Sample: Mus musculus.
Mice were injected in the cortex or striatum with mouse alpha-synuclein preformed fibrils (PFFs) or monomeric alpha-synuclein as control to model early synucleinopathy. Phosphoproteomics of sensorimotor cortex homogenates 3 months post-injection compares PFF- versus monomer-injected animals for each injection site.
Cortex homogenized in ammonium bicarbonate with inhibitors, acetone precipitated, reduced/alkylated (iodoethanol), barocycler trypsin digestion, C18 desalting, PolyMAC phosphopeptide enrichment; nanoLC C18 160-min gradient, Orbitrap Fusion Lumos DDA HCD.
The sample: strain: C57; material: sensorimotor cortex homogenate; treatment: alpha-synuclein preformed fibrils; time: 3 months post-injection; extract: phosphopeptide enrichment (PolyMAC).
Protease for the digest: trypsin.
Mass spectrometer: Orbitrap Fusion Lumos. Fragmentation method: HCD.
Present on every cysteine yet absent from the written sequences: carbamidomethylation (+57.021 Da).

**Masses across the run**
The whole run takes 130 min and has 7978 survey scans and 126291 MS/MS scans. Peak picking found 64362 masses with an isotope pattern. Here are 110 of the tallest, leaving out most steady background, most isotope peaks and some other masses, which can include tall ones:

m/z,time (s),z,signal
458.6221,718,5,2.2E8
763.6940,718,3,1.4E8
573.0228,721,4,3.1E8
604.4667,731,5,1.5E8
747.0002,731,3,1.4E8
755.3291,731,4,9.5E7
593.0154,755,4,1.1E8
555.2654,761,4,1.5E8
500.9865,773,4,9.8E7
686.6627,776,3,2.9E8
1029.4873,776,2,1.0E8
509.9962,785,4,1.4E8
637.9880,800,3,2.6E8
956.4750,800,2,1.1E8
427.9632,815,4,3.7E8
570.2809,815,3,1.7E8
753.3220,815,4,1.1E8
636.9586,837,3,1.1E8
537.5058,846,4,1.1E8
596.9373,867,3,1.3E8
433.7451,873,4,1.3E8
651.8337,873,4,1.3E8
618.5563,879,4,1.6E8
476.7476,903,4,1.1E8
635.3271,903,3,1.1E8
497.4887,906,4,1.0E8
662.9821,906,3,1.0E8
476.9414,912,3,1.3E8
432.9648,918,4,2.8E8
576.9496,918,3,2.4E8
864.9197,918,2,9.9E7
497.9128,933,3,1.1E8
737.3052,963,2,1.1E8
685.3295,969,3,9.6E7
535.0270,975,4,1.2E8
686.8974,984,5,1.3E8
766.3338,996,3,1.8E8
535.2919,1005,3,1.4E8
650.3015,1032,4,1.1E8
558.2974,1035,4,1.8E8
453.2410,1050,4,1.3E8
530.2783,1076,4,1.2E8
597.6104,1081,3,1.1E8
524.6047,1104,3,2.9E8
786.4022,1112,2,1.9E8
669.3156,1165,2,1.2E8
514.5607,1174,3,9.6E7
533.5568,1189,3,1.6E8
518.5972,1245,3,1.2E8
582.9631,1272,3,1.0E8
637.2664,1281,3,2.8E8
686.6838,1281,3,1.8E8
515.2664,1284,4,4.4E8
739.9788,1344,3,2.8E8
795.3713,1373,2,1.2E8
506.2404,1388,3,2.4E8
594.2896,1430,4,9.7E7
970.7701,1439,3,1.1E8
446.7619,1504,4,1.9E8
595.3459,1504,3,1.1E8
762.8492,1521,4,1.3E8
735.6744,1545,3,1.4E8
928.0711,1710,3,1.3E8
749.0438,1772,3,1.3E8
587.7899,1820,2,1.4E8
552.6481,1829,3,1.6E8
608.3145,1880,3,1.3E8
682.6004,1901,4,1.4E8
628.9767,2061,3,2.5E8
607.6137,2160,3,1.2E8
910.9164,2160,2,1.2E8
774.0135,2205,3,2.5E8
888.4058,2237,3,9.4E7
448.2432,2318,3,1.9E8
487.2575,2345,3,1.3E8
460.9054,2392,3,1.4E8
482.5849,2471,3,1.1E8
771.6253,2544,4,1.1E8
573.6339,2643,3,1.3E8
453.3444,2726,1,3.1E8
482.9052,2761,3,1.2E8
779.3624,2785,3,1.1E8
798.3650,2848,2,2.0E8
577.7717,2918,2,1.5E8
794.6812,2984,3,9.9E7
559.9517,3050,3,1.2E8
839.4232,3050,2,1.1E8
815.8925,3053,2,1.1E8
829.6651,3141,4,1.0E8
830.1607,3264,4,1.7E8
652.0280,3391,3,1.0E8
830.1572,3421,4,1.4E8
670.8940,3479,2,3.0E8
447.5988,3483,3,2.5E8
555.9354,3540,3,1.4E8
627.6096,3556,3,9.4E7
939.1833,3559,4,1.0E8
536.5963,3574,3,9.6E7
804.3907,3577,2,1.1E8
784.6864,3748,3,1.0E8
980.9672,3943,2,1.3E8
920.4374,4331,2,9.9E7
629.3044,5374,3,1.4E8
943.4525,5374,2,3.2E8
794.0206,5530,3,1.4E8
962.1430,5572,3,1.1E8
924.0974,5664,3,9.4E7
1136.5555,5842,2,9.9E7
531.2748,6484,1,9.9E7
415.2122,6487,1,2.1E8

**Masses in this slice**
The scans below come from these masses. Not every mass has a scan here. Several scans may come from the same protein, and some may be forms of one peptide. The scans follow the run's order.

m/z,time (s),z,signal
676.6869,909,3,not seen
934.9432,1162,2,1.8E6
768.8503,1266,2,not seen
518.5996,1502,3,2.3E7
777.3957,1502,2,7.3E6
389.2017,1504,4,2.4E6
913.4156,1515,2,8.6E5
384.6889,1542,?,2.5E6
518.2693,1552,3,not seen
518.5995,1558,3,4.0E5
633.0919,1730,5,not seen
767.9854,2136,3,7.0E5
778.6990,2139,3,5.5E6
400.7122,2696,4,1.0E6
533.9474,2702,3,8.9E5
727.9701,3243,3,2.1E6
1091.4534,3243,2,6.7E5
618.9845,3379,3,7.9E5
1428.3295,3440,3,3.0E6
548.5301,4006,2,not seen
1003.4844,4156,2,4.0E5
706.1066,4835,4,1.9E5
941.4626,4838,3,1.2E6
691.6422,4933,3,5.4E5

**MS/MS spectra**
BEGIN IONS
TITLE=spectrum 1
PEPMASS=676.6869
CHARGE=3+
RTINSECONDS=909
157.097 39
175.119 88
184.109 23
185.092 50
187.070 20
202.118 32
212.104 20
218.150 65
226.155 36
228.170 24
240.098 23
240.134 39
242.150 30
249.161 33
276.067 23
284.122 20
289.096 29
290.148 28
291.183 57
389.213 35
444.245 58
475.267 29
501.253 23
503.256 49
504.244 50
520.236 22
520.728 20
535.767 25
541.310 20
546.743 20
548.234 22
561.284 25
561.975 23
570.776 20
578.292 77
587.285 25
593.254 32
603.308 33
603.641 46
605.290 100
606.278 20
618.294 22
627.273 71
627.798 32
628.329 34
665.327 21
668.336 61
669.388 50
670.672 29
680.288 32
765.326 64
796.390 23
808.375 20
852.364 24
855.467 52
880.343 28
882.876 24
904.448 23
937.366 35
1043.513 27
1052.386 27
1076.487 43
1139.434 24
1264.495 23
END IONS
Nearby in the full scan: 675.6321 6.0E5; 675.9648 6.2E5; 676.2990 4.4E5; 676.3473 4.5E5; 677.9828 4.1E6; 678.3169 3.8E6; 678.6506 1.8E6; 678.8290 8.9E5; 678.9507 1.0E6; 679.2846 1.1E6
Marked peaks: none made
Proposed sequence: unidentified

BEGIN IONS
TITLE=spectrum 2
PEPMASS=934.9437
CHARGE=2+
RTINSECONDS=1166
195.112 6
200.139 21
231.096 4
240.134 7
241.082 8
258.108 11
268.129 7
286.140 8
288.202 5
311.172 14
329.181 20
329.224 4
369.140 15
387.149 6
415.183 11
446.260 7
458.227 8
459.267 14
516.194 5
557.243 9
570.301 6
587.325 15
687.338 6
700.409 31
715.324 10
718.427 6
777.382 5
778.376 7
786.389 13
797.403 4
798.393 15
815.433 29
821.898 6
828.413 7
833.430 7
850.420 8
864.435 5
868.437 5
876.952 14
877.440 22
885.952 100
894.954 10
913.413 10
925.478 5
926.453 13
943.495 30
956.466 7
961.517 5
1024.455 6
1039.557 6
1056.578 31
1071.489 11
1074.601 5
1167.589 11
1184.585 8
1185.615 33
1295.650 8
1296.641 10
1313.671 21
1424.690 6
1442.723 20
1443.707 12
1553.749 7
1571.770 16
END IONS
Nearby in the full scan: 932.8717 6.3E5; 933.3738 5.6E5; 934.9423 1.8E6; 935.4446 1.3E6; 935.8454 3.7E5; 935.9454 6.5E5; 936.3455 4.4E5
Marked peaks: 557.243: y4+; 798.393: y6+ +IQ; 913.413: y7+ +D; 200.139: b2+ +AK; 329.181: b3+ +E; 458.227: b4+ +E; 715.324: b6+ +QE; 828.413: b7+ +L; 956.466: b8+ +Q; 1071.489: b9+ +D; 1184.585: b10+ +I; 778.376: b13++ +QSR; 459.267: y4-H3PO4+; 587.325: y5-H3PO4+; 700.409: y6-H3PO4+; 815.433: y7-H3PO4+; 943.495: y8-H3PO4+; 1024.455: y8-NH3+; 1056.578: y9-H3PO4+; 1185.615: y10-H3PO4+; 1313.671: y11-H3PO4+; 1442.723: y12-H3PO4+; 1571.770: y13-H3PO4+; 786.389: y13-H3PO4++; 850.420: y14-H3PO4++; 311.172: b3-H2O+; 885.952: parent-H3PO4++; 258.108: internal-EQ; 369.140: internal-EEQ-H2O; 387.149: internal-EEQ; 516.194: internal-EEQE
Proposed sequence: AKEEQELQDIQSRS(+79.97)K
Match confidence: 80%
Alternative assignments: AKEEQELQDIQS(+79.97)RSK (confidence 20%)
The doubt is over which residue is modified.

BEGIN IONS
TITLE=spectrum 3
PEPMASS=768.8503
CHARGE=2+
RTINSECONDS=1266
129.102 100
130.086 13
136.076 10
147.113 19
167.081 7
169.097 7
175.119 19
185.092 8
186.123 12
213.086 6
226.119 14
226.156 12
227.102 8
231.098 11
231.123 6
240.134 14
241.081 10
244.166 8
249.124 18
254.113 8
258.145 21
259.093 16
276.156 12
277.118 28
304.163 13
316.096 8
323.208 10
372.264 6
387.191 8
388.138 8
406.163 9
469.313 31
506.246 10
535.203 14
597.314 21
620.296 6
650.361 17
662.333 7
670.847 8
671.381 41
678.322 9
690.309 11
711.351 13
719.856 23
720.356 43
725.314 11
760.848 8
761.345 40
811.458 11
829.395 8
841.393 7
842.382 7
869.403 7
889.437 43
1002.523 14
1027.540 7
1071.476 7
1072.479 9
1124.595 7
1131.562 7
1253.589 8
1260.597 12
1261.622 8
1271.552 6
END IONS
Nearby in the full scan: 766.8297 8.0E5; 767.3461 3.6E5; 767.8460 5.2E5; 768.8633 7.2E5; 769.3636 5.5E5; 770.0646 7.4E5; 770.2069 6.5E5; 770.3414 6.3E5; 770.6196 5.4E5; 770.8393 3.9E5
Marked peaks: 147.113: y1+ +K; 276.156: y2+ +E; 506.246: y4+ +TE; 678.322: y6+ +TA; 841.393: y7+ +Y; 1071.476: y9+ +TE; 186.123: b2+ +KG; 129.102: y1-H2O+; 130.086: y1-NH3+; 258.145: y2-H2O+; 387.191: y3-H2O+; 1253.589: y11-H3PO4+; 169.097: b2-NH3+; 719.856: parent-H3PO4++; 136.076: imm. Y; 1072.479: y9+ M+1
Proposed sequence: KGS(+79.97)ITEYTATEEK
Match confidence: 90%
Alternative assignments: KGSIT(+79.97)EYTATEEK (confidence 10%)
The doubt is over which residue is modified.
Probably co-isolated: FEEEIKAEQEER/2 at m/z 768.86, with 175.119: y1+; 277.118: b2+; 304.163: y2+; 406.163: b3+; 535.203: b4+; 690.309: y5+; 761.345: y6+; 889.437: y7+; 1002.523: y8+; 1131.562: y9+; 1260.597: y10+

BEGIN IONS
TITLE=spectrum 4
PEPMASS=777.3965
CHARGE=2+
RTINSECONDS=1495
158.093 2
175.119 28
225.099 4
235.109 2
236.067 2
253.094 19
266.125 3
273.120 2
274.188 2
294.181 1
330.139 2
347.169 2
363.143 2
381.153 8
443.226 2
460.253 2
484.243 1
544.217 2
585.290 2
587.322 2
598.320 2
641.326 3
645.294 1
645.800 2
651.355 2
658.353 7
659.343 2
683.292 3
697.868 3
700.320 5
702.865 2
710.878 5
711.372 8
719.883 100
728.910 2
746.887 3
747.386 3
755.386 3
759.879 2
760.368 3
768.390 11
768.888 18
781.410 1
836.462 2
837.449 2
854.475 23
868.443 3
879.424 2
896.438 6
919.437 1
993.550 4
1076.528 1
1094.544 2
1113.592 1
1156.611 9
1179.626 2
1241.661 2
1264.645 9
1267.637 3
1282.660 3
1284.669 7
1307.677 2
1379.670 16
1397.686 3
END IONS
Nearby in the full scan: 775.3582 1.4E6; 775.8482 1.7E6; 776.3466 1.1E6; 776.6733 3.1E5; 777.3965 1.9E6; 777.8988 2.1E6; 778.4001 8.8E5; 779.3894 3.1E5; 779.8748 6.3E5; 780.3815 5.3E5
Marked peaks: 175.119: y1+ +R; 347.169: y3+ +GD; 460.253: y4+ +L; 658.353: y6+ +PT; 854.475: y8+ +PV; 587.322: y10++ +YR; 651.355: y11++ +Q; 719.883: y12++ +H; 253.094: b2+ +N(+0.98)H; 381.153: b3+ +Q; 544.217: b4+ +Y; 700.320: b5+ +R; 896.438: b7+ +PV; 1094.544: b9+ +PT; 1264.645: b11+ +LG; 1379.670: b12+ +D; 158.093: y1-NH3+; 273.120: y2-NH3+; 330.139: y3-NH3+; 443.226: y4-NH3+; 641.326: y6-NH3+; 836.462: y8-H2O+; 837.449: y8-NH3+; 993.550: y9-NH3+; 1156.611: y10-NH3+; 1284.669: y11-NH3+; 710.878: y12-H2O++; 711.372: y12-NH3++; 236.067: b2-NH3+; 363.143: b3-H2O+; 683.292: b5-NH3+; 1076.528: b9-H2O+; 225.099: a2+; 868.443: a7+; 768.390: parent-H2O++; 768.888: parent-NH3++; 266.125: internal-HQ; 294.181: internal-PVP; 484.243: internal-PTLGD; 585.290: internal-HQYR
Proposed sequence: N(+0.98)HQYRPVPTLGDR
Match confidence: 99%
Alternative assignments: none close

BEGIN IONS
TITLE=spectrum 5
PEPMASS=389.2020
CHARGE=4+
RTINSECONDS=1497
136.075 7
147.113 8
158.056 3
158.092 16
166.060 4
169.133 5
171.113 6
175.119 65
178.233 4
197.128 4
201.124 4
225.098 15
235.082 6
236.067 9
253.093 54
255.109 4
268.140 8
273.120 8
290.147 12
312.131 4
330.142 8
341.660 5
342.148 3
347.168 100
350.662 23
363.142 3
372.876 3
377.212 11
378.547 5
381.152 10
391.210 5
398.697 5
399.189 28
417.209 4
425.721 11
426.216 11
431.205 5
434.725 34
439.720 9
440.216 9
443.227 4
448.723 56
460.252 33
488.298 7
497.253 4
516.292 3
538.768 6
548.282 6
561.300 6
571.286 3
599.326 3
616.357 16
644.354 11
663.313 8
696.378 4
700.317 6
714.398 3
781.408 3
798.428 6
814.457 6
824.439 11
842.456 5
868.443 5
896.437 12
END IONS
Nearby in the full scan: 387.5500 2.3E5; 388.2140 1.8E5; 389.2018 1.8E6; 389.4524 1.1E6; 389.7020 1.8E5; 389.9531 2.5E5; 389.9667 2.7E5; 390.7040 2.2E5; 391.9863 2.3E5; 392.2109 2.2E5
The same neutral mass as scan 4, in a different charge state and at about the same time. The peaks in common include that scan's b2+, b3+, b5+, b7+, y1+, y3+ and y4+.
Marked peaks: 175.119: y1+ +R; 290.147: y2+ +D; 347.168: y3+ +G; 460.252: y4+ +L; 561.300: y5+ +T; 253.093: b2+ +N(+0.98)H; 381.152: b3+ +Q; 700.317: b5+ +YR; 350.662: b5++; 399.189: b6++ +P; 896.437: b7+ +V; 448.723: b7++; 497.253: b8++ +P; 158.092: y1-NH3+; 273.120: y2-NH3+; 330.142: y3-NH3+; 443.227: y4-NH3+; 235.082: b2-H2O+; 236.067: b2-NH3+; 363.142: b3-H2O+; 341.660: b5-H2O++; 342.148: b5-NH3++; 439.720: b7-H2O++; 538.768: b9-H2O++; 225.098: a2+; 868.443: a7+; 169.133: internal-PV-CO; 171.113: internal-LG; 197.128: internal-PV; 516.292: internal-YRPV; 136.075: imm. Y
Proposed sequence: N(+0.98)HQYRPVPTLGDR
Match confidence: 99%
Alternative assignments: none close

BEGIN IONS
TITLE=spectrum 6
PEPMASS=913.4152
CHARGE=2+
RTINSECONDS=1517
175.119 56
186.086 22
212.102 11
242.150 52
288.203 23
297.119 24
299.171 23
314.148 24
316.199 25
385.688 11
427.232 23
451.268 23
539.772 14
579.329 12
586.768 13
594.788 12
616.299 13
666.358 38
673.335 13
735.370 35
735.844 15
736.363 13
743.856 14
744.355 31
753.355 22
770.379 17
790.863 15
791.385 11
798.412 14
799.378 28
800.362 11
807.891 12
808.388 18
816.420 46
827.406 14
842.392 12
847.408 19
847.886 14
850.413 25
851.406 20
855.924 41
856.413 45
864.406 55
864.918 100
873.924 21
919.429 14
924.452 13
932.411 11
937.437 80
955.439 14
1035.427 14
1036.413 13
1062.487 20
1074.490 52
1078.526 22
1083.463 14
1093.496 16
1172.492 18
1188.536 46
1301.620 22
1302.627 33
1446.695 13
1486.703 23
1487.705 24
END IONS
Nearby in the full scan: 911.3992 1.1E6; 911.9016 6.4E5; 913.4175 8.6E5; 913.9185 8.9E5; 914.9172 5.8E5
Marked peaks: 175.119: y1+ +R; 288.203: y2+ +I; 451.268: y3+ +Y; 579.329: y4+ +Q; 666.358: y5+ +S; 1035.427: y8+ +SDS(+79.97); 1172.492: y9+ +H; 242.150: b2+ +IQ; 299.171: b3+ +G; 427.232: b4+ +Q; 735.370: y6-H3PO4+; 850.413: y7-H3PO4+; 937.437: y8-H3PO4+; 1074.490: y9-H3PO4+; 1188.536: y10-H3PO4+; 1301.620: y11-H3PO4+; 1486.703: y13-H3PO4+; 743.856: y13-H3PO4++; 807.891: y14-H3PO4++; 1062.487: b10-H3PO4+; 314.148: internal-QGQ; 808.388: y14-H3PO4++ M+1; 1302.627: y11-H3PO4+ M+1; 1487.705: y13-H3PO4+ M+1
Proposed sequence: IQGQLNHSDS(+79.97)SQYIR
Match confidence: 90%
Alternative assignments: IQGQLNHSDSS(+79.97)QYIR (confidence 10%)
The doubt is over which residue is modified.

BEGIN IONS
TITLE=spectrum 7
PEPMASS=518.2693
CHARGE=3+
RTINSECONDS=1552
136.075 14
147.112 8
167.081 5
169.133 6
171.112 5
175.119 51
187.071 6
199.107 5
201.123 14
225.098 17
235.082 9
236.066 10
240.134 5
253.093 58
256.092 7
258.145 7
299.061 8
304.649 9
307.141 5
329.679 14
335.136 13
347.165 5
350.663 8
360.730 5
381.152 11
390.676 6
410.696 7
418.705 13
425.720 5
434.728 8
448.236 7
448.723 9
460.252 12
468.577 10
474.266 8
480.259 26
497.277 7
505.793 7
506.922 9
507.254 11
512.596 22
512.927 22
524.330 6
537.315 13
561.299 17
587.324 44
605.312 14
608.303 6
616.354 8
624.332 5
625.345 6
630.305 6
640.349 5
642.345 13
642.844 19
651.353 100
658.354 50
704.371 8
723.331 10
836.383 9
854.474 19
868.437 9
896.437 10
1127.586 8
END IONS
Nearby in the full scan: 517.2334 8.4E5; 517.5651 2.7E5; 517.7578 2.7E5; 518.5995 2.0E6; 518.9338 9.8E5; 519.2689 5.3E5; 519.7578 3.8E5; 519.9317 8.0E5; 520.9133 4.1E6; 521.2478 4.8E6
Relative to scan 4, the neutral mass is about 0.99 Da lighter. The peaks in common include scan 4's y1+, y3+, y4+, y6+, y8+, y10++ and y11++.
Marked peaks: 175.119: y1+ +R; 347.165: y3+ +GD; 460.252: y4+ +L; 561.299: y5+ +T; 658.354: y6+ +P; 329.679: y6++; 854.474: y8+ +PV; 505.793: y9++ +R; 587.324: y10++ +Y; 651.353: y11++ +Q; 480.259: y12+++ +H; 448.236: b7++; 640.349: y6-H2O+; 497.277: y9-NH3++; 642.345: y11-H2O++; 642.844: y11-NH3++; 235.082: b2-NH3+; 512.596: parent-NH3+++; 171.112: internal-LG; 199.107: internal-PT; 136.075: imm. Y; 512.927: parent-NH3+++ M+1
Proposed sequence: NHQYRPVPTLGDR
Match confidence: 99%
Alternative assignments: none close

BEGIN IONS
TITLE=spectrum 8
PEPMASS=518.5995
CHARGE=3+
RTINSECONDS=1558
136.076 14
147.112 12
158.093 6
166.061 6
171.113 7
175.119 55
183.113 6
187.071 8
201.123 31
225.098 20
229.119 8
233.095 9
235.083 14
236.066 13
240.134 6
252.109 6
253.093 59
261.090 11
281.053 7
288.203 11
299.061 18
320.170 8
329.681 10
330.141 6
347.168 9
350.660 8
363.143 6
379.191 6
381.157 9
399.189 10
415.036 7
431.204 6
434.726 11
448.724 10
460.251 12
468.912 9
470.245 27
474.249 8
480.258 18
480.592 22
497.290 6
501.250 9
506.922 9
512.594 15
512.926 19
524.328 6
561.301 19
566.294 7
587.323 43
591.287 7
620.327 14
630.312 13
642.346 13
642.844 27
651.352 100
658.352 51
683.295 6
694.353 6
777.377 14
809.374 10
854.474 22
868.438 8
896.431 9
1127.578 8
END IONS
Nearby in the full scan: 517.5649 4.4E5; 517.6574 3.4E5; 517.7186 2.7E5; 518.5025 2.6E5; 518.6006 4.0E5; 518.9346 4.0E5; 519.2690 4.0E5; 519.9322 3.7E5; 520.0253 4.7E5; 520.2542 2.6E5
Same neutral mass as scan 4, at another charge. The peaks in common include that scan's b7+, y1+, y3+, y4+, y6+, y8+, y10++ and y11++.
Marked peaks: 175.119: y1+ +R; 347.168: y3+ +GD; 460.251: y4+ +L; 561.301: y5+ +T; 658.352: y6+ +P; 329.681: y6++; 854.474: y8+ +PV; 587.323: y10++ +YR; 651.352: y11++ +Q; 480.258: y12+++ +H; 253.093: b2+ +N(+0.98)H; 381.157: b3+ +Q; 350.660: b5++ +YR; 399.189: b6++ +P; 896.431: b7+ +V; 448.724: b7++; 158.093: y1-NH3+; 330.141: y3-NH3+; 642.346: y11-H2O++; 642.844: y11-NH3++; 235.083: b2-H2O+; 236.066: b2-NH3+; 363.143: b3-H2O+; 683.295: b5-NH3+; 225.098: a2+; 868.438: a7+; 512.594: parent-H2O+++; 512.926: parent-NH3+++; 171.113: internal-LG; 320.170: internal-YR; 136.076: imm. Y; 480.592: y12+++ M+1
Proposed sequence: N(+0.98)HQYRPVPTLGDR
Match confidence: 98%
Alternative assignments: none close

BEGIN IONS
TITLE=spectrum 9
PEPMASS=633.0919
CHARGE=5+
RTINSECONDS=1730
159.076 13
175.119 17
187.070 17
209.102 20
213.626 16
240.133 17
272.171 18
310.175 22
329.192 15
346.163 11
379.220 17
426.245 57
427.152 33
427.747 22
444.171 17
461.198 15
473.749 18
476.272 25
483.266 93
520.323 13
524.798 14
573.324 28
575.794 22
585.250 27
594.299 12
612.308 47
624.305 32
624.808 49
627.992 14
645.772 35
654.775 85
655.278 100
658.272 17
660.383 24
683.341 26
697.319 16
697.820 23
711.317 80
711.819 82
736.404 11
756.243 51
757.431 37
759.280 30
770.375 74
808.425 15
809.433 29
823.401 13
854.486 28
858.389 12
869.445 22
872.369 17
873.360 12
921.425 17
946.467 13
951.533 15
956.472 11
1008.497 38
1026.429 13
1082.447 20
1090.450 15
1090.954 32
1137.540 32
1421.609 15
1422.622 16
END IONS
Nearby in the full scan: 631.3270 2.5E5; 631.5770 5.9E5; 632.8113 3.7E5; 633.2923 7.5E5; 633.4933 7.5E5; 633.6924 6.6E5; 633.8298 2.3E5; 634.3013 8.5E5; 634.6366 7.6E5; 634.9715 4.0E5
Marked peaks: 175.119: y1+ +R; 329.192: y3+ +PG; 426.245: y4+ +P; 213.626: y4++; 483.266: y5+ +G; 612.308: y6+ +E; 683.341: y7+ +A; 770.375: y8+ +S; 869.445: y9+ +V; 209.102: b2+ +AH; 346.163: b3+ +H; 654.775: b12++; 711.317: b13++ +I; 1090.450: b21++; 594.299: y6-H2O+; 575.794: y12-H2O++; 645.772: b12-H2O++; 444.171: internal-PSSGD; 655.278: b12++ M+1; 711.819: b13++ M+1; 1090.954: b21++ M+1
Proposed sequence: AHHHTAQHGDSEIPSSGDEGEIVSAEGPPGR
Match confidence: 90%
Alternative assignments: none close

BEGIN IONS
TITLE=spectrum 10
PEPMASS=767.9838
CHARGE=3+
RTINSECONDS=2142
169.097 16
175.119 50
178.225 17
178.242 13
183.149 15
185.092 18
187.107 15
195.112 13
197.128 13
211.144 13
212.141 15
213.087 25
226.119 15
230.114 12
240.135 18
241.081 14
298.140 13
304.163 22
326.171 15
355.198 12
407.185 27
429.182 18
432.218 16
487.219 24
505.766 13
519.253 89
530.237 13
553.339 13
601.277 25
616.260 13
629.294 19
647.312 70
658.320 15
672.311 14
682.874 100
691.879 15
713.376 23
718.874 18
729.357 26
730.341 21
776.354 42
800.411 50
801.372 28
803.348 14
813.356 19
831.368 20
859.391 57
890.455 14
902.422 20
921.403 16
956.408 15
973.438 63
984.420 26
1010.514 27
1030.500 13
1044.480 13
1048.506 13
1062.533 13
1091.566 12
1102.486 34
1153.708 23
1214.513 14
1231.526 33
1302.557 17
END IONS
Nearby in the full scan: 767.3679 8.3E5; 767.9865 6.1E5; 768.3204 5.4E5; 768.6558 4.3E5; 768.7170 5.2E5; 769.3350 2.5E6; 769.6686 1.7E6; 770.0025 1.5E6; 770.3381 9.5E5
Marked peaks: 175.119: y1+ +R; 304.163: y2+ +E; 432.218: y3+ +Q; 519.253: y4+ +S; 647.312: y5+ +Q; 776.354: y6+ +E; 601.277: b5+; 730.341: b6+ +E; 831.368: b7+ +T; 902.422: b8+ +A; 973.438: b9+ +A; 487.219: b9++; 1102.486: b10+ +E; 1231.526: b11+ +E; 616.260: b11++; 629.294: y5-H2O+; 859.391: y7-H3PO4+; 1302.557: y11-H3PO4+; 813.356: b7-H2O+; 407.185: b7-H2O++; 956.408: b9-NH3+; 1214.513: b11-NH3+; 169.097: internal-PA; 429.182: internal-PAME
Proposed sequence: (+42.01)-MKPAMETAAEENT(+79.97)EQSQER
Match confidence: 99%
Alternative assignments: none close

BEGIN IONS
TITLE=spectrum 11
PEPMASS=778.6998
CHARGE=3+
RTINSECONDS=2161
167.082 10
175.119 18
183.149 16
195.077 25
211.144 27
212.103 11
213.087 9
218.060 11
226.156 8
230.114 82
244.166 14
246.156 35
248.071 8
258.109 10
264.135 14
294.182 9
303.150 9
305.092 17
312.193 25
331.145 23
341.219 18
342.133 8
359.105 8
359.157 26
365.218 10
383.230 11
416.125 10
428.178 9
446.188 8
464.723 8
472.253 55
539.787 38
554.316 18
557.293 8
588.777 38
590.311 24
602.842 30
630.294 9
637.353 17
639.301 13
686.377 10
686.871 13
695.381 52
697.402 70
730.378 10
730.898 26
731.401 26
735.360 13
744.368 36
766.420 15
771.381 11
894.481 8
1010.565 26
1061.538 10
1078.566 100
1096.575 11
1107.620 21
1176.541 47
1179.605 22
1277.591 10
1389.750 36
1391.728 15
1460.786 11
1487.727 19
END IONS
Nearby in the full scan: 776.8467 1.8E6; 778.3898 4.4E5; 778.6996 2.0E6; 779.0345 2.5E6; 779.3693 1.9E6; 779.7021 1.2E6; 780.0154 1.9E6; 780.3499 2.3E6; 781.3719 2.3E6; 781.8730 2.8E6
Marked peaks: 175.119: y1+ +R; 246.156: y2+ +A; 472.253: y4+ +PE; 697.402: y6+ +PK; 1176.541: y10+; 588.777: y10++; 1277.591: y11+ +T; 639.301: y11++; 1487.727: y13+ +PL; 744.368: y13++; 230.114: b2+ +TQ; 359.157: b3+ +E; 446.188: b4+ +S; 766.420: y7-H3PO4+; 894.481: y8-H3PO4+; 1078.566: y10-H3PO4+; 539.787: y10-H3PO4++; 1179.605: y11-H3PO4+; 590.311: y11-H3PO4++; 630.294: y11-H2O++; 1389.750: y13-H3PO4+; 695.381: y13-H3PO4++; 735.360: y13-H2O++; 1460.786: y14-H3PO4+; 730.898: y14-H3PO4++; 771.381: y14-NH3++; 212.103: b2-H2O+; 213.087: b2-NH3+; 342.133: b3-NH3+; 428.178: b4-H2O+; 183.149: internal-PL-CO; 211.144: internal-PL; 218.060: internal-CG; 226.156: internal-PK; 248.071: internal-SC; 258.109: internal-QE; 294.182: internal-PLT-H2O; 305.092: internal-SCG; 312.193: internal-PLT; 331.145: internal-CGI; 383.230: internal-APLT; 731.401: y14-H3PO4++ M+1
Proposed sequence: TQESCGIAPLTPSQS(+79.97)PKPEAR
Match confidence: 99%
Alternative assignments: none close

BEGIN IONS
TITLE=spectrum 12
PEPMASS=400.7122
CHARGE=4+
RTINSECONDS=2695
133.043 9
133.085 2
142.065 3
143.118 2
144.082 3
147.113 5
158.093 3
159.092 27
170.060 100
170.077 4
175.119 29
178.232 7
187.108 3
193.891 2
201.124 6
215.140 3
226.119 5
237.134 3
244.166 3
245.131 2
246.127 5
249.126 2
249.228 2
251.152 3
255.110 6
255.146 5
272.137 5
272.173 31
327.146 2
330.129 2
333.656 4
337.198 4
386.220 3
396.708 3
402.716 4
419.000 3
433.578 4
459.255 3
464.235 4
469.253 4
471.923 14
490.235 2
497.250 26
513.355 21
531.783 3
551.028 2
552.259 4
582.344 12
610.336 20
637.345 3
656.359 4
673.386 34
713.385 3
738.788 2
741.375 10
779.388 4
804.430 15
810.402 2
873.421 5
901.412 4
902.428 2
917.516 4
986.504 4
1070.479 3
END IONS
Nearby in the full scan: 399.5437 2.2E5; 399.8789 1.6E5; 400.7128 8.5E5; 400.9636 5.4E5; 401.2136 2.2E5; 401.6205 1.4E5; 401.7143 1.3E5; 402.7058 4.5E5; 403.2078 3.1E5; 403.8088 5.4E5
Marked peaks: 175.119: y1+ +R; 272.173: y2+ +P; 513.355: y4+ +IK; 673.386: y5+ +C; 337.198: y5++; 804.430: y6+ +M; 402.716: y6++; 917.516: y7+ +I; 459.255: y7++; 433.578: y10+++ +RPQ; 471.923: y11+++ +D; 464.235: b7++; 158.093: y1-NH3+; 255.146: y2-NH3+; 656.359: y5-NH3+; 333.656: b5-NH3++; 779.388: b6-NH3+; 1070.479: b8-NH3+; 226.119: internal-PQ; 245.131: internal-IM; 272.137: internal-DR; 497.250: internal-DRPQ; 133.043: imm. C(cam); 159.092: imm. W
Proposed sequence: WDRPQIMCIKPR
Match confidence: 99%
Alternative assignments: none close

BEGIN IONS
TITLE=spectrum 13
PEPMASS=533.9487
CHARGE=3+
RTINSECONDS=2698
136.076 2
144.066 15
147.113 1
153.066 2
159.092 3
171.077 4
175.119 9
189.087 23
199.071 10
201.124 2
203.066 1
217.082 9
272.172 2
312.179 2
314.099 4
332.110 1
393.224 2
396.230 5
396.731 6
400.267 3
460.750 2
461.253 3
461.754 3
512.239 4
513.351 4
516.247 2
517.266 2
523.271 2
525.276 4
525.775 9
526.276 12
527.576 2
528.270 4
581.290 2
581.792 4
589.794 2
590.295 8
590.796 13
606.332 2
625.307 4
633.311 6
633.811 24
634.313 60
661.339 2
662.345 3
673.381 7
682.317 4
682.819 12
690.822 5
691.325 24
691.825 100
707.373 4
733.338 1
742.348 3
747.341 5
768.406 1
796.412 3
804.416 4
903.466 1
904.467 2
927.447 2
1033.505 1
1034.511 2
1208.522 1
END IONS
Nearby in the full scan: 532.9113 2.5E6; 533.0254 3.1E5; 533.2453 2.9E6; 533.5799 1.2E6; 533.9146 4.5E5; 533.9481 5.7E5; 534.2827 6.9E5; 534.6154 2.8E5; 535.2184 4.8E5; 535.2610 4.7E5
Same neutral mass as scan 12, in a different charge state and at about the same time. The peaks in common include that scan's y1+, y2+, y4+, y5+ and y6+.
Marked peaks: 175.119: y1+ +R; 272.172: y2+ +P; 400.267: y3+ +K; 513.351: y4+ +I; 673.381: y5+ +C; 804.416: y6+ +M; 707.373: y11++; 796.412: b6+; 927.447: b7+ +M; 528.270: parent-NH3+++; 159.092: imm. W
Proposed sequence: WDRPQIMCIKPR
Match confidence: 90%
Alternative assignments: none close

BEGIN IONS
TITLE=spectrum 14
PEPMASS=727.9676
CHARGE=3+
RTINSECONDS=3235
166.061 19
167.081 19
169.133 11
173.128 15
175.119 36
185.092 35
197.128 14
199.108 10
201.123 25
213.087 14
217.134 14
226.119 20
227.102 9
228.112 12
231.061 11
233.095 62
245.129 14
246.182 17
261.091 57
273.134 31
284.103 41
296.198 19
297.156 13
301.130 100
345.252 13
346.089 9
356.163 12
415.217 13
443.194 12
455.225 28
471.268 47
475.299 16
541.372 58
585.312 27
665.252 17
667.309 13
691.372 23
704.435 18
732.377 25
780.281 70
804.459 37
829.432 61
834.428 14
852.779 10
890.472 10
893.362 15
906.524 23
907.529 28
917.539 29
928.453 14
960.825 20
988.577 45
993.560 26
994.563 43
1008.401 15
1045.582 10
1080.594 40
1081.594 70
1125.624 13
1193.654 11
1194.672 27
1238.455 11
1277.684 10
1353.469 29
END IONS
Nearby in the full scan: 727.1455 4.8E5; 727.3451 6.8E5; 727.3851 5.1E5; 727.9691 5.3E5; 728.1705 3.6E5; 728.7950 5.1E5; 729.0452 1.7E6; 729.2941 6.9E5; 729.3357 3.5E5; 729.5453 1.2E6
Marked peaks: 175.119: y1+ +R; 471.268: y4+ +PQA; 585.312: y5+ +N; 732.377: y6+ +F; 829.432: y7+ +P; 415.217: y7++; 665.252: b5+; 780.281: b6+ +D; 893.362: b7+ +I; 1008.401: b8+ +D; 1238.455: b10+ +DD; 1353.469: b11+ +D; 297.156: internal-PQA; 346.089: internal-DDD
Proposed sequence: DRDYDDIDDDDPFNPQAR
Match confidence: 90%
Alternative assignments: none close
Probably co-isolated: EMLSSTTYPVVVK/2 at m/z 727.39, with 246.182: y2+; 261.091: b2+; 345.252: y3+; 541.372: y5+; 704.435: y6+; 906.524: y8+; 993.560: y9+; 1080.594: y10+

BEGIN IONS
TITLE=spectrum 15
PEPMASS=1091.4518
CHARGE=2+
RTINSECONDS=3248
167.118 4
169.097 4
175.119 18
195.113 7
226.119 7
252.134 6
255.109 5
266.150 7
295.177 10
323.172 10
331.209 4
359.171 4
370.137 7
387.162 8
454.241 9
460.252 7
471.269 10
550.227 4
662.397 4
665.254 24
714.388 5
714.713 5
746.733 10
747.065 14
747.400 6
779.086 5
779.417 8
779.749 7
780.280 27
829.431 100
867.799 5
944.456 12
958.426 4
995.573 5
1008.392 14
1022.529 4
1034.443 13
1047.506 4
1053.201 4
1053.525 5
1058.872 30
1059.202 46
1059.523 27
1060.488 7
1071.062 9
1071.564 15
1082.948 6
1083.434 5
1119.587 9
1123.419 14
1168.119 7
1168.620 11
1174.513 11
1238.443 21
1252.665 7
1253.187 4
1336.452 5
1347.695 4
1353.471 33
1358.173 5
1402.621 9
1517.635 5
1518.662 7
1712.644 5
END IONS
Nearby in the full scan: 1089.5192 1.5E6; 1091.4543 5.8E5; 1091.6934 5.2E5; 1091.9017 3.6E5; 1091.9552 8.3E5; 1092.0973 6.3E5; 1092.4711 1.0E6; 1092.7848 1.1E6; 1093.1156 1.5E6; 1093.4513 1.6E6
The same neutral mass as scan 14, in a different charge state and at about the same time. The peaks in common include scan 14's b5+, b6+, b8+, b10+, b11+, y1+, y4+ and y7+.
Marked peaks: 175.119: y1+ +R; 471.269: y4+ +PQA; 829.431: y7+ +PFN; 944.456: y8+ +D; 1174.513: y10+ +DD; 1402.621: y12+ +ID; 387.162: b3+ +DRD; 550.227: b4+ +Y; 665.254: b5+ +D; 780.280: b6+ +D; 1008.392: b8+ +ID; 1123.419: b9+ +D; 1238.443: b10+ +D; 1353.471: b11+ +D; 454.241: y4-NH3+; 255.109: b2-NH3+; 370.137: b3-NH3+; 1336.452: b11-NH3+; 359.171: a3+; 226.119: internal-PQ
Proposed sequence: DRDYDDIDDDDPFNPQAR
Match confidence: 99%
Alternative assignments: none close

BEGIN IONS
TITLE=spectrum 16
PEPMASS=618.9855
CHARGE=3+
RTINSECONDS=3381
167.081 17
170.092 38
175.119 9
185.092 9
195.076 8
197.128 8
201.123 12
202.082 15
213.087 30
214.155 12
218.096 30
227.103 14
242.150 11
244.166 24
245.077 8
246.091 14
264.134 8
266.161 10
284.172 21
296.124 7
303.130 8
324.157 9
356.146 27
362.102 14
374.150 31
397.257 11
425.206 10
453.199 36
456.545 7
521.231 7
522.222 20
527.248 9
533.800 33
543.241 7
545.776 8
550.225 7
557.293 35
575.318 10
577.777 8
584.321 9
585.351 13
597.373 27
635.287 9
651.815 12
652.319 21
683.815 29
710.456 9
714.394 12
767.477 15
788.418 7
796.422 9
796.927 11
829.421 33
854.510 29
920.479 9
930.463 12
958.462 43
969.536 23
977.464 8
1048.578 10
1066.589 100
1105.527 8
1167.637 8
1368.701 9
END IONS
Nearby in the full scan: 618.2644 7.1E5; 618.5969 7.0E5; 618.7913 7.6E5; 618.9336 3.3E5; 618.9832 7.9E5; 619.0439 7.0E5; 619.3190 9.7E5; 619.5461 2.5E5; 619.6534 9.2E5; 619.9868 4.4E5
Marked peaks: 284.172: y2+ +HK; 397.257: y3+ +L; 597.373: y5+ +SL; 710.456: y6+ +I; 767.477: y7+ +G; 854.510: y8+ +S; 969.536: y9+ +D; 1066.589: y10+ +P; 533.800: y10++; 1167.637: y11+ +T; 584.321: y11++; 1368.701: y13+ +SN; 246.091: b2+ +NM; 374.150: b3+ +Q; 266.161: y2-H2O+; 1048.578: y10-H2O+; 575.318: y11-H2O++; 796.422: y15-H2O++; 218.096: a2+; 185.092: internal-PD-CO; 201.123: internal-LS; 202.082: internal-SN; 213.087: internal-PD; 214.155: internal-QL-CO; 242.150: internal-QL; 303.130: internal-SNT; 796.927: y15-H2O++ M+1
Proposed sequence: NMQLSNTPDSGISLLHK
Match confidence: 99%
Alternative assignments: none close
Probably co-isolated: LRFPAEDEFPDLSSHNNHM(+15.99)AK/4 at m/z 618.54, with 585.351: b5+; 714.394: b6+; 829.421: b7+; 958.462: b8+; 1105.527: b9+

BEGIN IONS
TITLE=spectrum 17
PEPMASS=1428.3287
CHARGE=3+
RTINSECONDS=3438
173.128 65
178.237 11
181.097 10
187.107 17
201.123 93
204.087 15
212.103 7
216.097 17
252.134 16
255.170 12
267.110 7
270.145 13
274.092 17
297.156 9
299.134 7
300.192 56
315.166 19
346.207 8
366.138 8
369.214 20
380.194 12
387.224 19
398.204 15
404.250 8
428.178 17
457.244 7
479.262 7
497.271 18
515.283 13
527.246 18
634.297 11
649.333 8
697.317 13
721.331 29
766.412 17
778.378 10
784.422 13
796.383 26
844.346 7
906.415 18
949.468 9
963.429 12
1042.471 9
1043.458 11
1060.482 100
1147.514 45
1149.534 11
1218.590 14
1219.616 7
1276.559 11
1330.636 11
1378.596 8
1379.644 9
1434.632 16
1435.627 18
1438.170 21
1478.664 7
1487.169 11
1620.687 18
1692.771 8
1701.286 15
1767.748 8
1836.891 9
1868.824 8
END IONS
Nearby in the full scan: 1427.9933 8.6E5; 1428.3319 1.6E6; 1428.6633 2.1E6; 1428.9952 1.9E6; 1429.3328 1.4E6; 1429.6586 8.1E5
Marked peaks: none made
Proposed sequence: unidentified

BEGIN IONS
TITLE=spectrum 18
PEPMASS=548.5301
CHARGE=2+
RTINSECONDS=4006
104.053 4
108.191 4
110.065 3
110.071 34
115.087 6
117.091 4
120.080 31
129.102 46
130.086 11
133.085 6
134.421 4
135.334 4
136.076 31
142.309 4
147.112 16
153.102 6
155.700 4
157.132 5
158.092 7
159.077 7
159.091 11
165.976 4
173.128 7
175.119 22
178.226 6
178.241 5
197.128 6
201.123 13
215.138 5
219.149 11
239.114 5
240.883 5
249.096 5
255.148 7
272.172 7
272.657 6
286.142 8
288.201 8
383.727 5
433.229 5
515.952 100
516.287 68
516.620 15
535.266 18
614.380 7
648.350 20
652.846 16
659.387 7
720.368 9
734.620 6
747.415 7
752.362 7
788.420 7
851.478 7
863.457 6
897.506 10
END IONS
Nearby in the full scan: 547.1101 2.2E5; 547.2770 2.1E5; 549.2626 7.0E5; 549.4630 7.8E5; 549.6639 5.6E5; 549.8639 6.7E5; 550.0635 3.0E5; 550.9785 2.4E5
Marked peaks: none made
Proposed sequence: no confident match

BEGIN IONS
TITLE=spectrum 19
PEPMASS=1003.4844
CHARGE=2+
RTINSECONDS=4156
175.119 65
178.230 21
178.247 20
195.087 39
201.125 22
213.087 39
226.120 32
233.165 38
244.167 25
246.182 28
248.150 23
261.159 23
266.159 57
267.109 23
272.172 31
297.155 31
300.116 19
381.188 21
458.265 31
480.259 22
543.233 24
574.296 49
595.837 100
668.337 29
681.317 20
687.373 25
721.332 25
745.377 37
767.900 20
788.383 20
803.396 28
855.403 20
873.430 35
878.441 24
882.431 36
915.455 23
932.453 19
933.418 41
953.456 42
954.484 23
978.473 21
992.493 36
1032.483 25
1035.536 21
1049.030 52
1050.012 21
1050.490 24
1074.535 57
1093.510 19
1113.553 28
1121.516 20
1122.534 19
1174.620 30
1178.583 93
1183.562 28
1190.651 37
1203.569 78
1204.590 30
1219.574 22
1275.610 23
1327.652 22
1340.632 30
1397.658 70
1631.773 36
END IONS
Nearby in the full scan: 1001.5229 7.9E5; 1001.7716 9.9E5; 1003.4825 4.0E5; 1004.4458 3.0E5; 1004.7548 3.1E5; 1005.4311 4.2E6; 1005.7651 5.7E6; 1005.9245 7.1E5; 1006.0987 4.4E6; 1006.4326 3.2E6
Marked peaks: 175.119: y1+ +R; 574.296: y5+; 687.373: y6+ +I; 1074.535: y9+ +NSW; 1203.569: y10+ +E; 1340.632: y11+ +H; 1397.658: y12+ +G; 1631.773: y14+ +SF; 261.159: b2+ +FI; 233.165: a2+
Proposed sequence: FINSFGHENSWIGLNDR
Match confidence: 99%
Alternative assignments: none close

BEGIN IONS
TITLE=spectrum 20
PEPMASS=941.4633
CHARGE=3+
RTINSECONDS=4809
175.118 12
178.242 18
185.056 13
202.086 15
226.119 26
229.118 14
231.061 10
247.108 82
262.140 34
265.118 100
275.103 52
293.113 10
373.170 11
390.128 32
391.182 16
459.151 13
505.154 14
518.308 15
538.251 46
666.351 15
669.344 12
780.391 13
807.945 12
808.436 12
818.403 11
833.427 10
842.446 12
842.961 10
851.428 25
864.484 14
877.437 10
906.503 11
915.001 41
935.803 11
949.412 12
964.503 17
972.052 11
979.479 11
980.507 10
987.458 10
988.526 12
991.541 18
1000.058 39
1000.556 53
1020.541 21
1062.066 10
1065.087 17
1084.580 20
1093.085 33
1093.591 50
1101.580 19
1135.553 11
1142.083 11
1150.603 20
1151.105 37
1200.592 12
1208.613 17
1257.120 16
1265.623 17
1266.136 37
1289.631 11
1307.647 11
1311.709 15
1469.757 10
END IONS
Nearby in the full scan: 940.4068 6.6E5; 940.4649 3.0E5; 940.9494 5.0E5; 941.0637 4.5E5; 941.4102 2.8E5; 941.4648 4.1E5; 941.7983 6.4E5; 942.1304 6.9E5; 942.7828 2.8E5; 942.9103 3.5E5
Marked peaks: 262.140: y2+ +DK; 391.182: y3+ +E; 538.251: y4+ +F; 666.351: y5+ +K; 780.391: y6+ +N; 851.428: y7+ +A; 964.503: y8+ +L; 1101.580: y9+ +H; 1311.709: y11+ +PL; 807.945: y13++ +FR; 864.484: y14++ +I; 915.001: y15++ +T; 1000.058: y17++ +GI; 1093.085: y19++ +GE; 1150.603: y20++ +N(+0.98); 1265.623: y22++ +DD; 293.113: b2+ +EY; 373.170: y3-H2O+; 833.427: y7-H2O+; 906.503: y15-NH3++; 991.541: y17-NH3++; 1084.580: y19-NH3++; 1142.083: y20-NH3++; 1257.120: y22-NH3++; 275.103: b2-H2O+; 390.128: b3-H2O+; 505.154: b4-H2O+; 265.118: a2+; 231.061: internal-DD; 518.308: internal-TIFR; 1000.556: y17++ M+1; 1093.591: y19++ M+1; 1151.105: y20++ M+1
Proposed sequence: EYDDN(+0.98)GEGITIFRPLHLANKFEDK
Match confidence: 85%
Alternative assignments: another sequence or form (confidence 15%)

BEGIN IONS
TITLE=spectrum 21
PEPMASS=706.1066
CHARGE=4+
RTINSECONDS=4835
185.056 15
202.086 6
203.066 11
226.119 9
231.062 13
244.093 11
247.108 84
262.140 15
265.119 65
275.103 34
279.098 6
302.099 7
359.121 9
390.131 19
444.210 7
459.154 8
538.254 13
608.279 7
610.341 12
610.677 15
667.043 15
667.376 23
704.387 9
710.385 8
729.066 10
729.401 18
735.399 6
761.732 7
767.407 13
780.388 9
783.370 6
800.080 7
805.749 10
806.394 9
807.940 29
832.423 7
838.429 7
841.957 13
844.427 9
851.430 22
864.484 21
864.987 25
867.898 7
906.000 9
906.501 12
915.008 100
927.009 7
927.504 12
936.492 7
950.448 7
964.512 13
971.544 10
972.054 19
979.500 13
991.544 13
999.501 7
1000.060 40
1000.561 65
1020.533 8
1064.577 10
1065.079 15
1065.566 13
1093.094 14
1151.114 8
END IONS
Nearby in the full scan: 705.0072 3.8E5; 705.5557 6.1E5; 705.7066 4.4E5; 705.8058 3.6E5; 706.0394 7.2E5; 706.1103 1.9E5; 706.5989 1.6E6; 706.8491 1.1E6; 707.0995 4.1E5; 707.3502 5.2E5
Relative to scan 20, the neutral mass is about 0.97 Da lighter. Recurring here: scan 20's y6+, y7+, y8+, y13++, y14++, y15++, y17++ and y19++.
Marked peaks: 262.140: y2+ +DK; 538.254: y4+ +FE; 780.388: y6+ +NK; 851.430: y7+ +A; 964.512: y8+ +L; 807.940: y13++; 864.484: y14++ +I; 915.008: y15++ +T; 610.341: y15+++; 971.544: y16++ +I; 1000.060: y17++ +G; 667.043: y17+++; 1064.577: y18++ +E; 1093.094: y19++ +G; 729.066: y19+++; 906.000: y15-H2O++; 906.501: y15-NH3++; 991.544: y17-NH3++; 275.103: b2-H2O+; 390.131: b3-H2O+; 265.119: a2+; 203.066: internal-DD-CO; 231.062: internal-DD; 244.093: internal-GEG; 279.098: internal-YD; 610.677: y15+++ M+1; 667.376: y17+++ M+1; 729.401: y19+++ M+1; 864.987: y14++ M+1; 1000.561: y17++ M+1; 1065.079: y18++ M+1
Proposed sequence: EYDDNGEGITIFRPLHLANKFEDK
Match confidence: 90%
Alternative assignments: none close

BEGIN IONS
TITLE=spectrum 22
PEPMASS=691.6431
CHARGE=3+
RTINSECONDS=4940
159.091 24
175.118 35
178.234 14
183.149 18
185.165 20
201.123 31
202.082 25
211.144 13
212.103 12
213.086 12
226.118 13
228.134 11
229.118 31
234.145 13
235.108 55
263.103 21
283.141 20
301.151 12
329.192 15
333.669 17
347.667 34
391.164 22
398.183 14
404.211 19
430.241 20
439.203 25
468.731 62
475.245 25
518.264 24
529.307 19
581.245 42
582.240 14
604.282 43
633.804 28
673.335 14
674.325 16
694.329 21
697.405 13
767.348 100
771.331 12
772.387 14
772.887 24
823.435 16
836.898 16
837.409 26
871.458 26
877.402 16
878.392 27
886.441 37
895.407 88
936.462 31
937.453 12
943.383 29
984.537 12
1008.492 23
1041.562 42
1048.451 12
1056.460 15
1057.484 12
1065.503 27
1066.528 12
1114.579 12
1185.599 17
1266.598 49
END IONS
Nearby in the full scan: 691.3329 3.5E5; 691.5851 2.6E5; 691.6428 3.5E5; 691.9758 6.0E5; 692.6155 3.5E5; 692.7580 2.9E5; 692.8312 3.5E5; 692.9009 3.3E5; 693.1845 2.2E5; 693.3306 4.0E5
Marked peaks: 175.118: y1+ +R; 475.245: y3+ +NW; 604.282: y4+ +E; 767.348: y5+ +Y; 895.407: y6+ +Q; 1008.492: y7+ +L; 1065.503: y8+ +G; 263.103: b2+ +DF; 391.164: b3+ +Q; 877.402: y6-H2O+; 878.392: y6-NH3+; 439.203: y6-H2O++; 235.108: a2+; 159.091: imm. W
Proposed sequence: DFQWTDNTGLQYENWR
Match confidence: 99%
Alternative assignments: none close

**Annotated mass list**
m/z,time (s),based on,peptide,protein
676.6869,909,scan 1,unknown,-
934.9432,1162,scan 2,AKEEQELQDIQSRS(+79.97)K (site uncertain),Gpm6b
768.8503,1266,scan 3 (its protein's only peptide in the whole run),KGS(+79.97)ITEYTATEEK (site uncertain),Bnip2 (rests on one peptide)
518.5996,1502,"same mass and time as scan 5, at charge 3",N(+0.98)HQYRPVPTLGDR,a variant or close relative of Gpm6b
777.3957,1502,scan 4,N(+0.98)HQYRPVPTLGDR,a variant or close relative of Gpm6b
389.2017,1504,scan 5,N(+0.98)HQYRPVPTLGDR,a variant or close relative of Gpm6b
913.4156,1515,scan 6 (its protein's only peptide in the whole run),IQGQLNHSDS(+79.97)SQYIR (site uncertain),Evi5l (rests on one peptide)
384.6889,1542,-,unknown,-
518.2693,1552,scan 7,NHQYRPVPTLGDR,a variant or close relative of Gpm6b
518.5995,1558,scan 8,N(+0.98)HQYRPVPTLGDR,a variant or close relative of Gpm6b
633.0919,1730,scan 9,AHHHTAQHGDSEIPSSGDEGEIVSAEGPPGR,Ncan
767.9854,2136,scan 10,(+42.01)-MKPAMETAAEENT(+79.97)EQSQER,Gpm6b
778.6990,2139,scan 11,TQESCGIAPLTPSQS(+79.97)PKPEAR,Hspa12b
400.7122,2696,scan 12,WDRPQIMCIKPR,Ncan
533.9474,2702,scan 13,WDRPQIMCIKPR,Ncan
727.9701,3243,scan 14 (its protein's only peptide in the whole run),DRDYDDIDDDDPFNPQAR,Ttyh2 (rests on one peptide)
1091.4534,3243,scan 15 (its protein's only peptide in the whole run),DRDYDDIDDDDPFNPQAR,Ttyh2 (rests on one peptide)
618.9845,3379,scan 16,NMQLSNTPDSGISLLHK,Itsn2
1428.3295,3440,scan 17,unknown,-
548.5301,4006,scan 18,unknown,-
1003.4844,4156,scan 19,FINSFGHENSWIGLNDR,Ncan
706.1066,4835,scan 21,EYDDNGEGITIFRPLHLANKFEDK,Pdia3
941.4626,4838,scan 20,EYDDN(+0.98)GEGITIFRPLHLANKFEDK,Pdia3
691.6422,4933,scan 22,DFQWTDNTGLQYENWR,Ncan

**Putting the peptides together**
- Scans 2, 4, 5, 7, 8 and 10: 3 peptides of Neuronal membrane glycoprotein M6-b (Gpm6b, P35803) or of its close relatives.
- Scans 9, 12, 13, 19 and 22: 4 peptides of Neurocan core protein (Ncan, P55066). These scans cover residues 357-387, 1086-1102, 1107-1122 and 1216-1227 of its 1268 residues.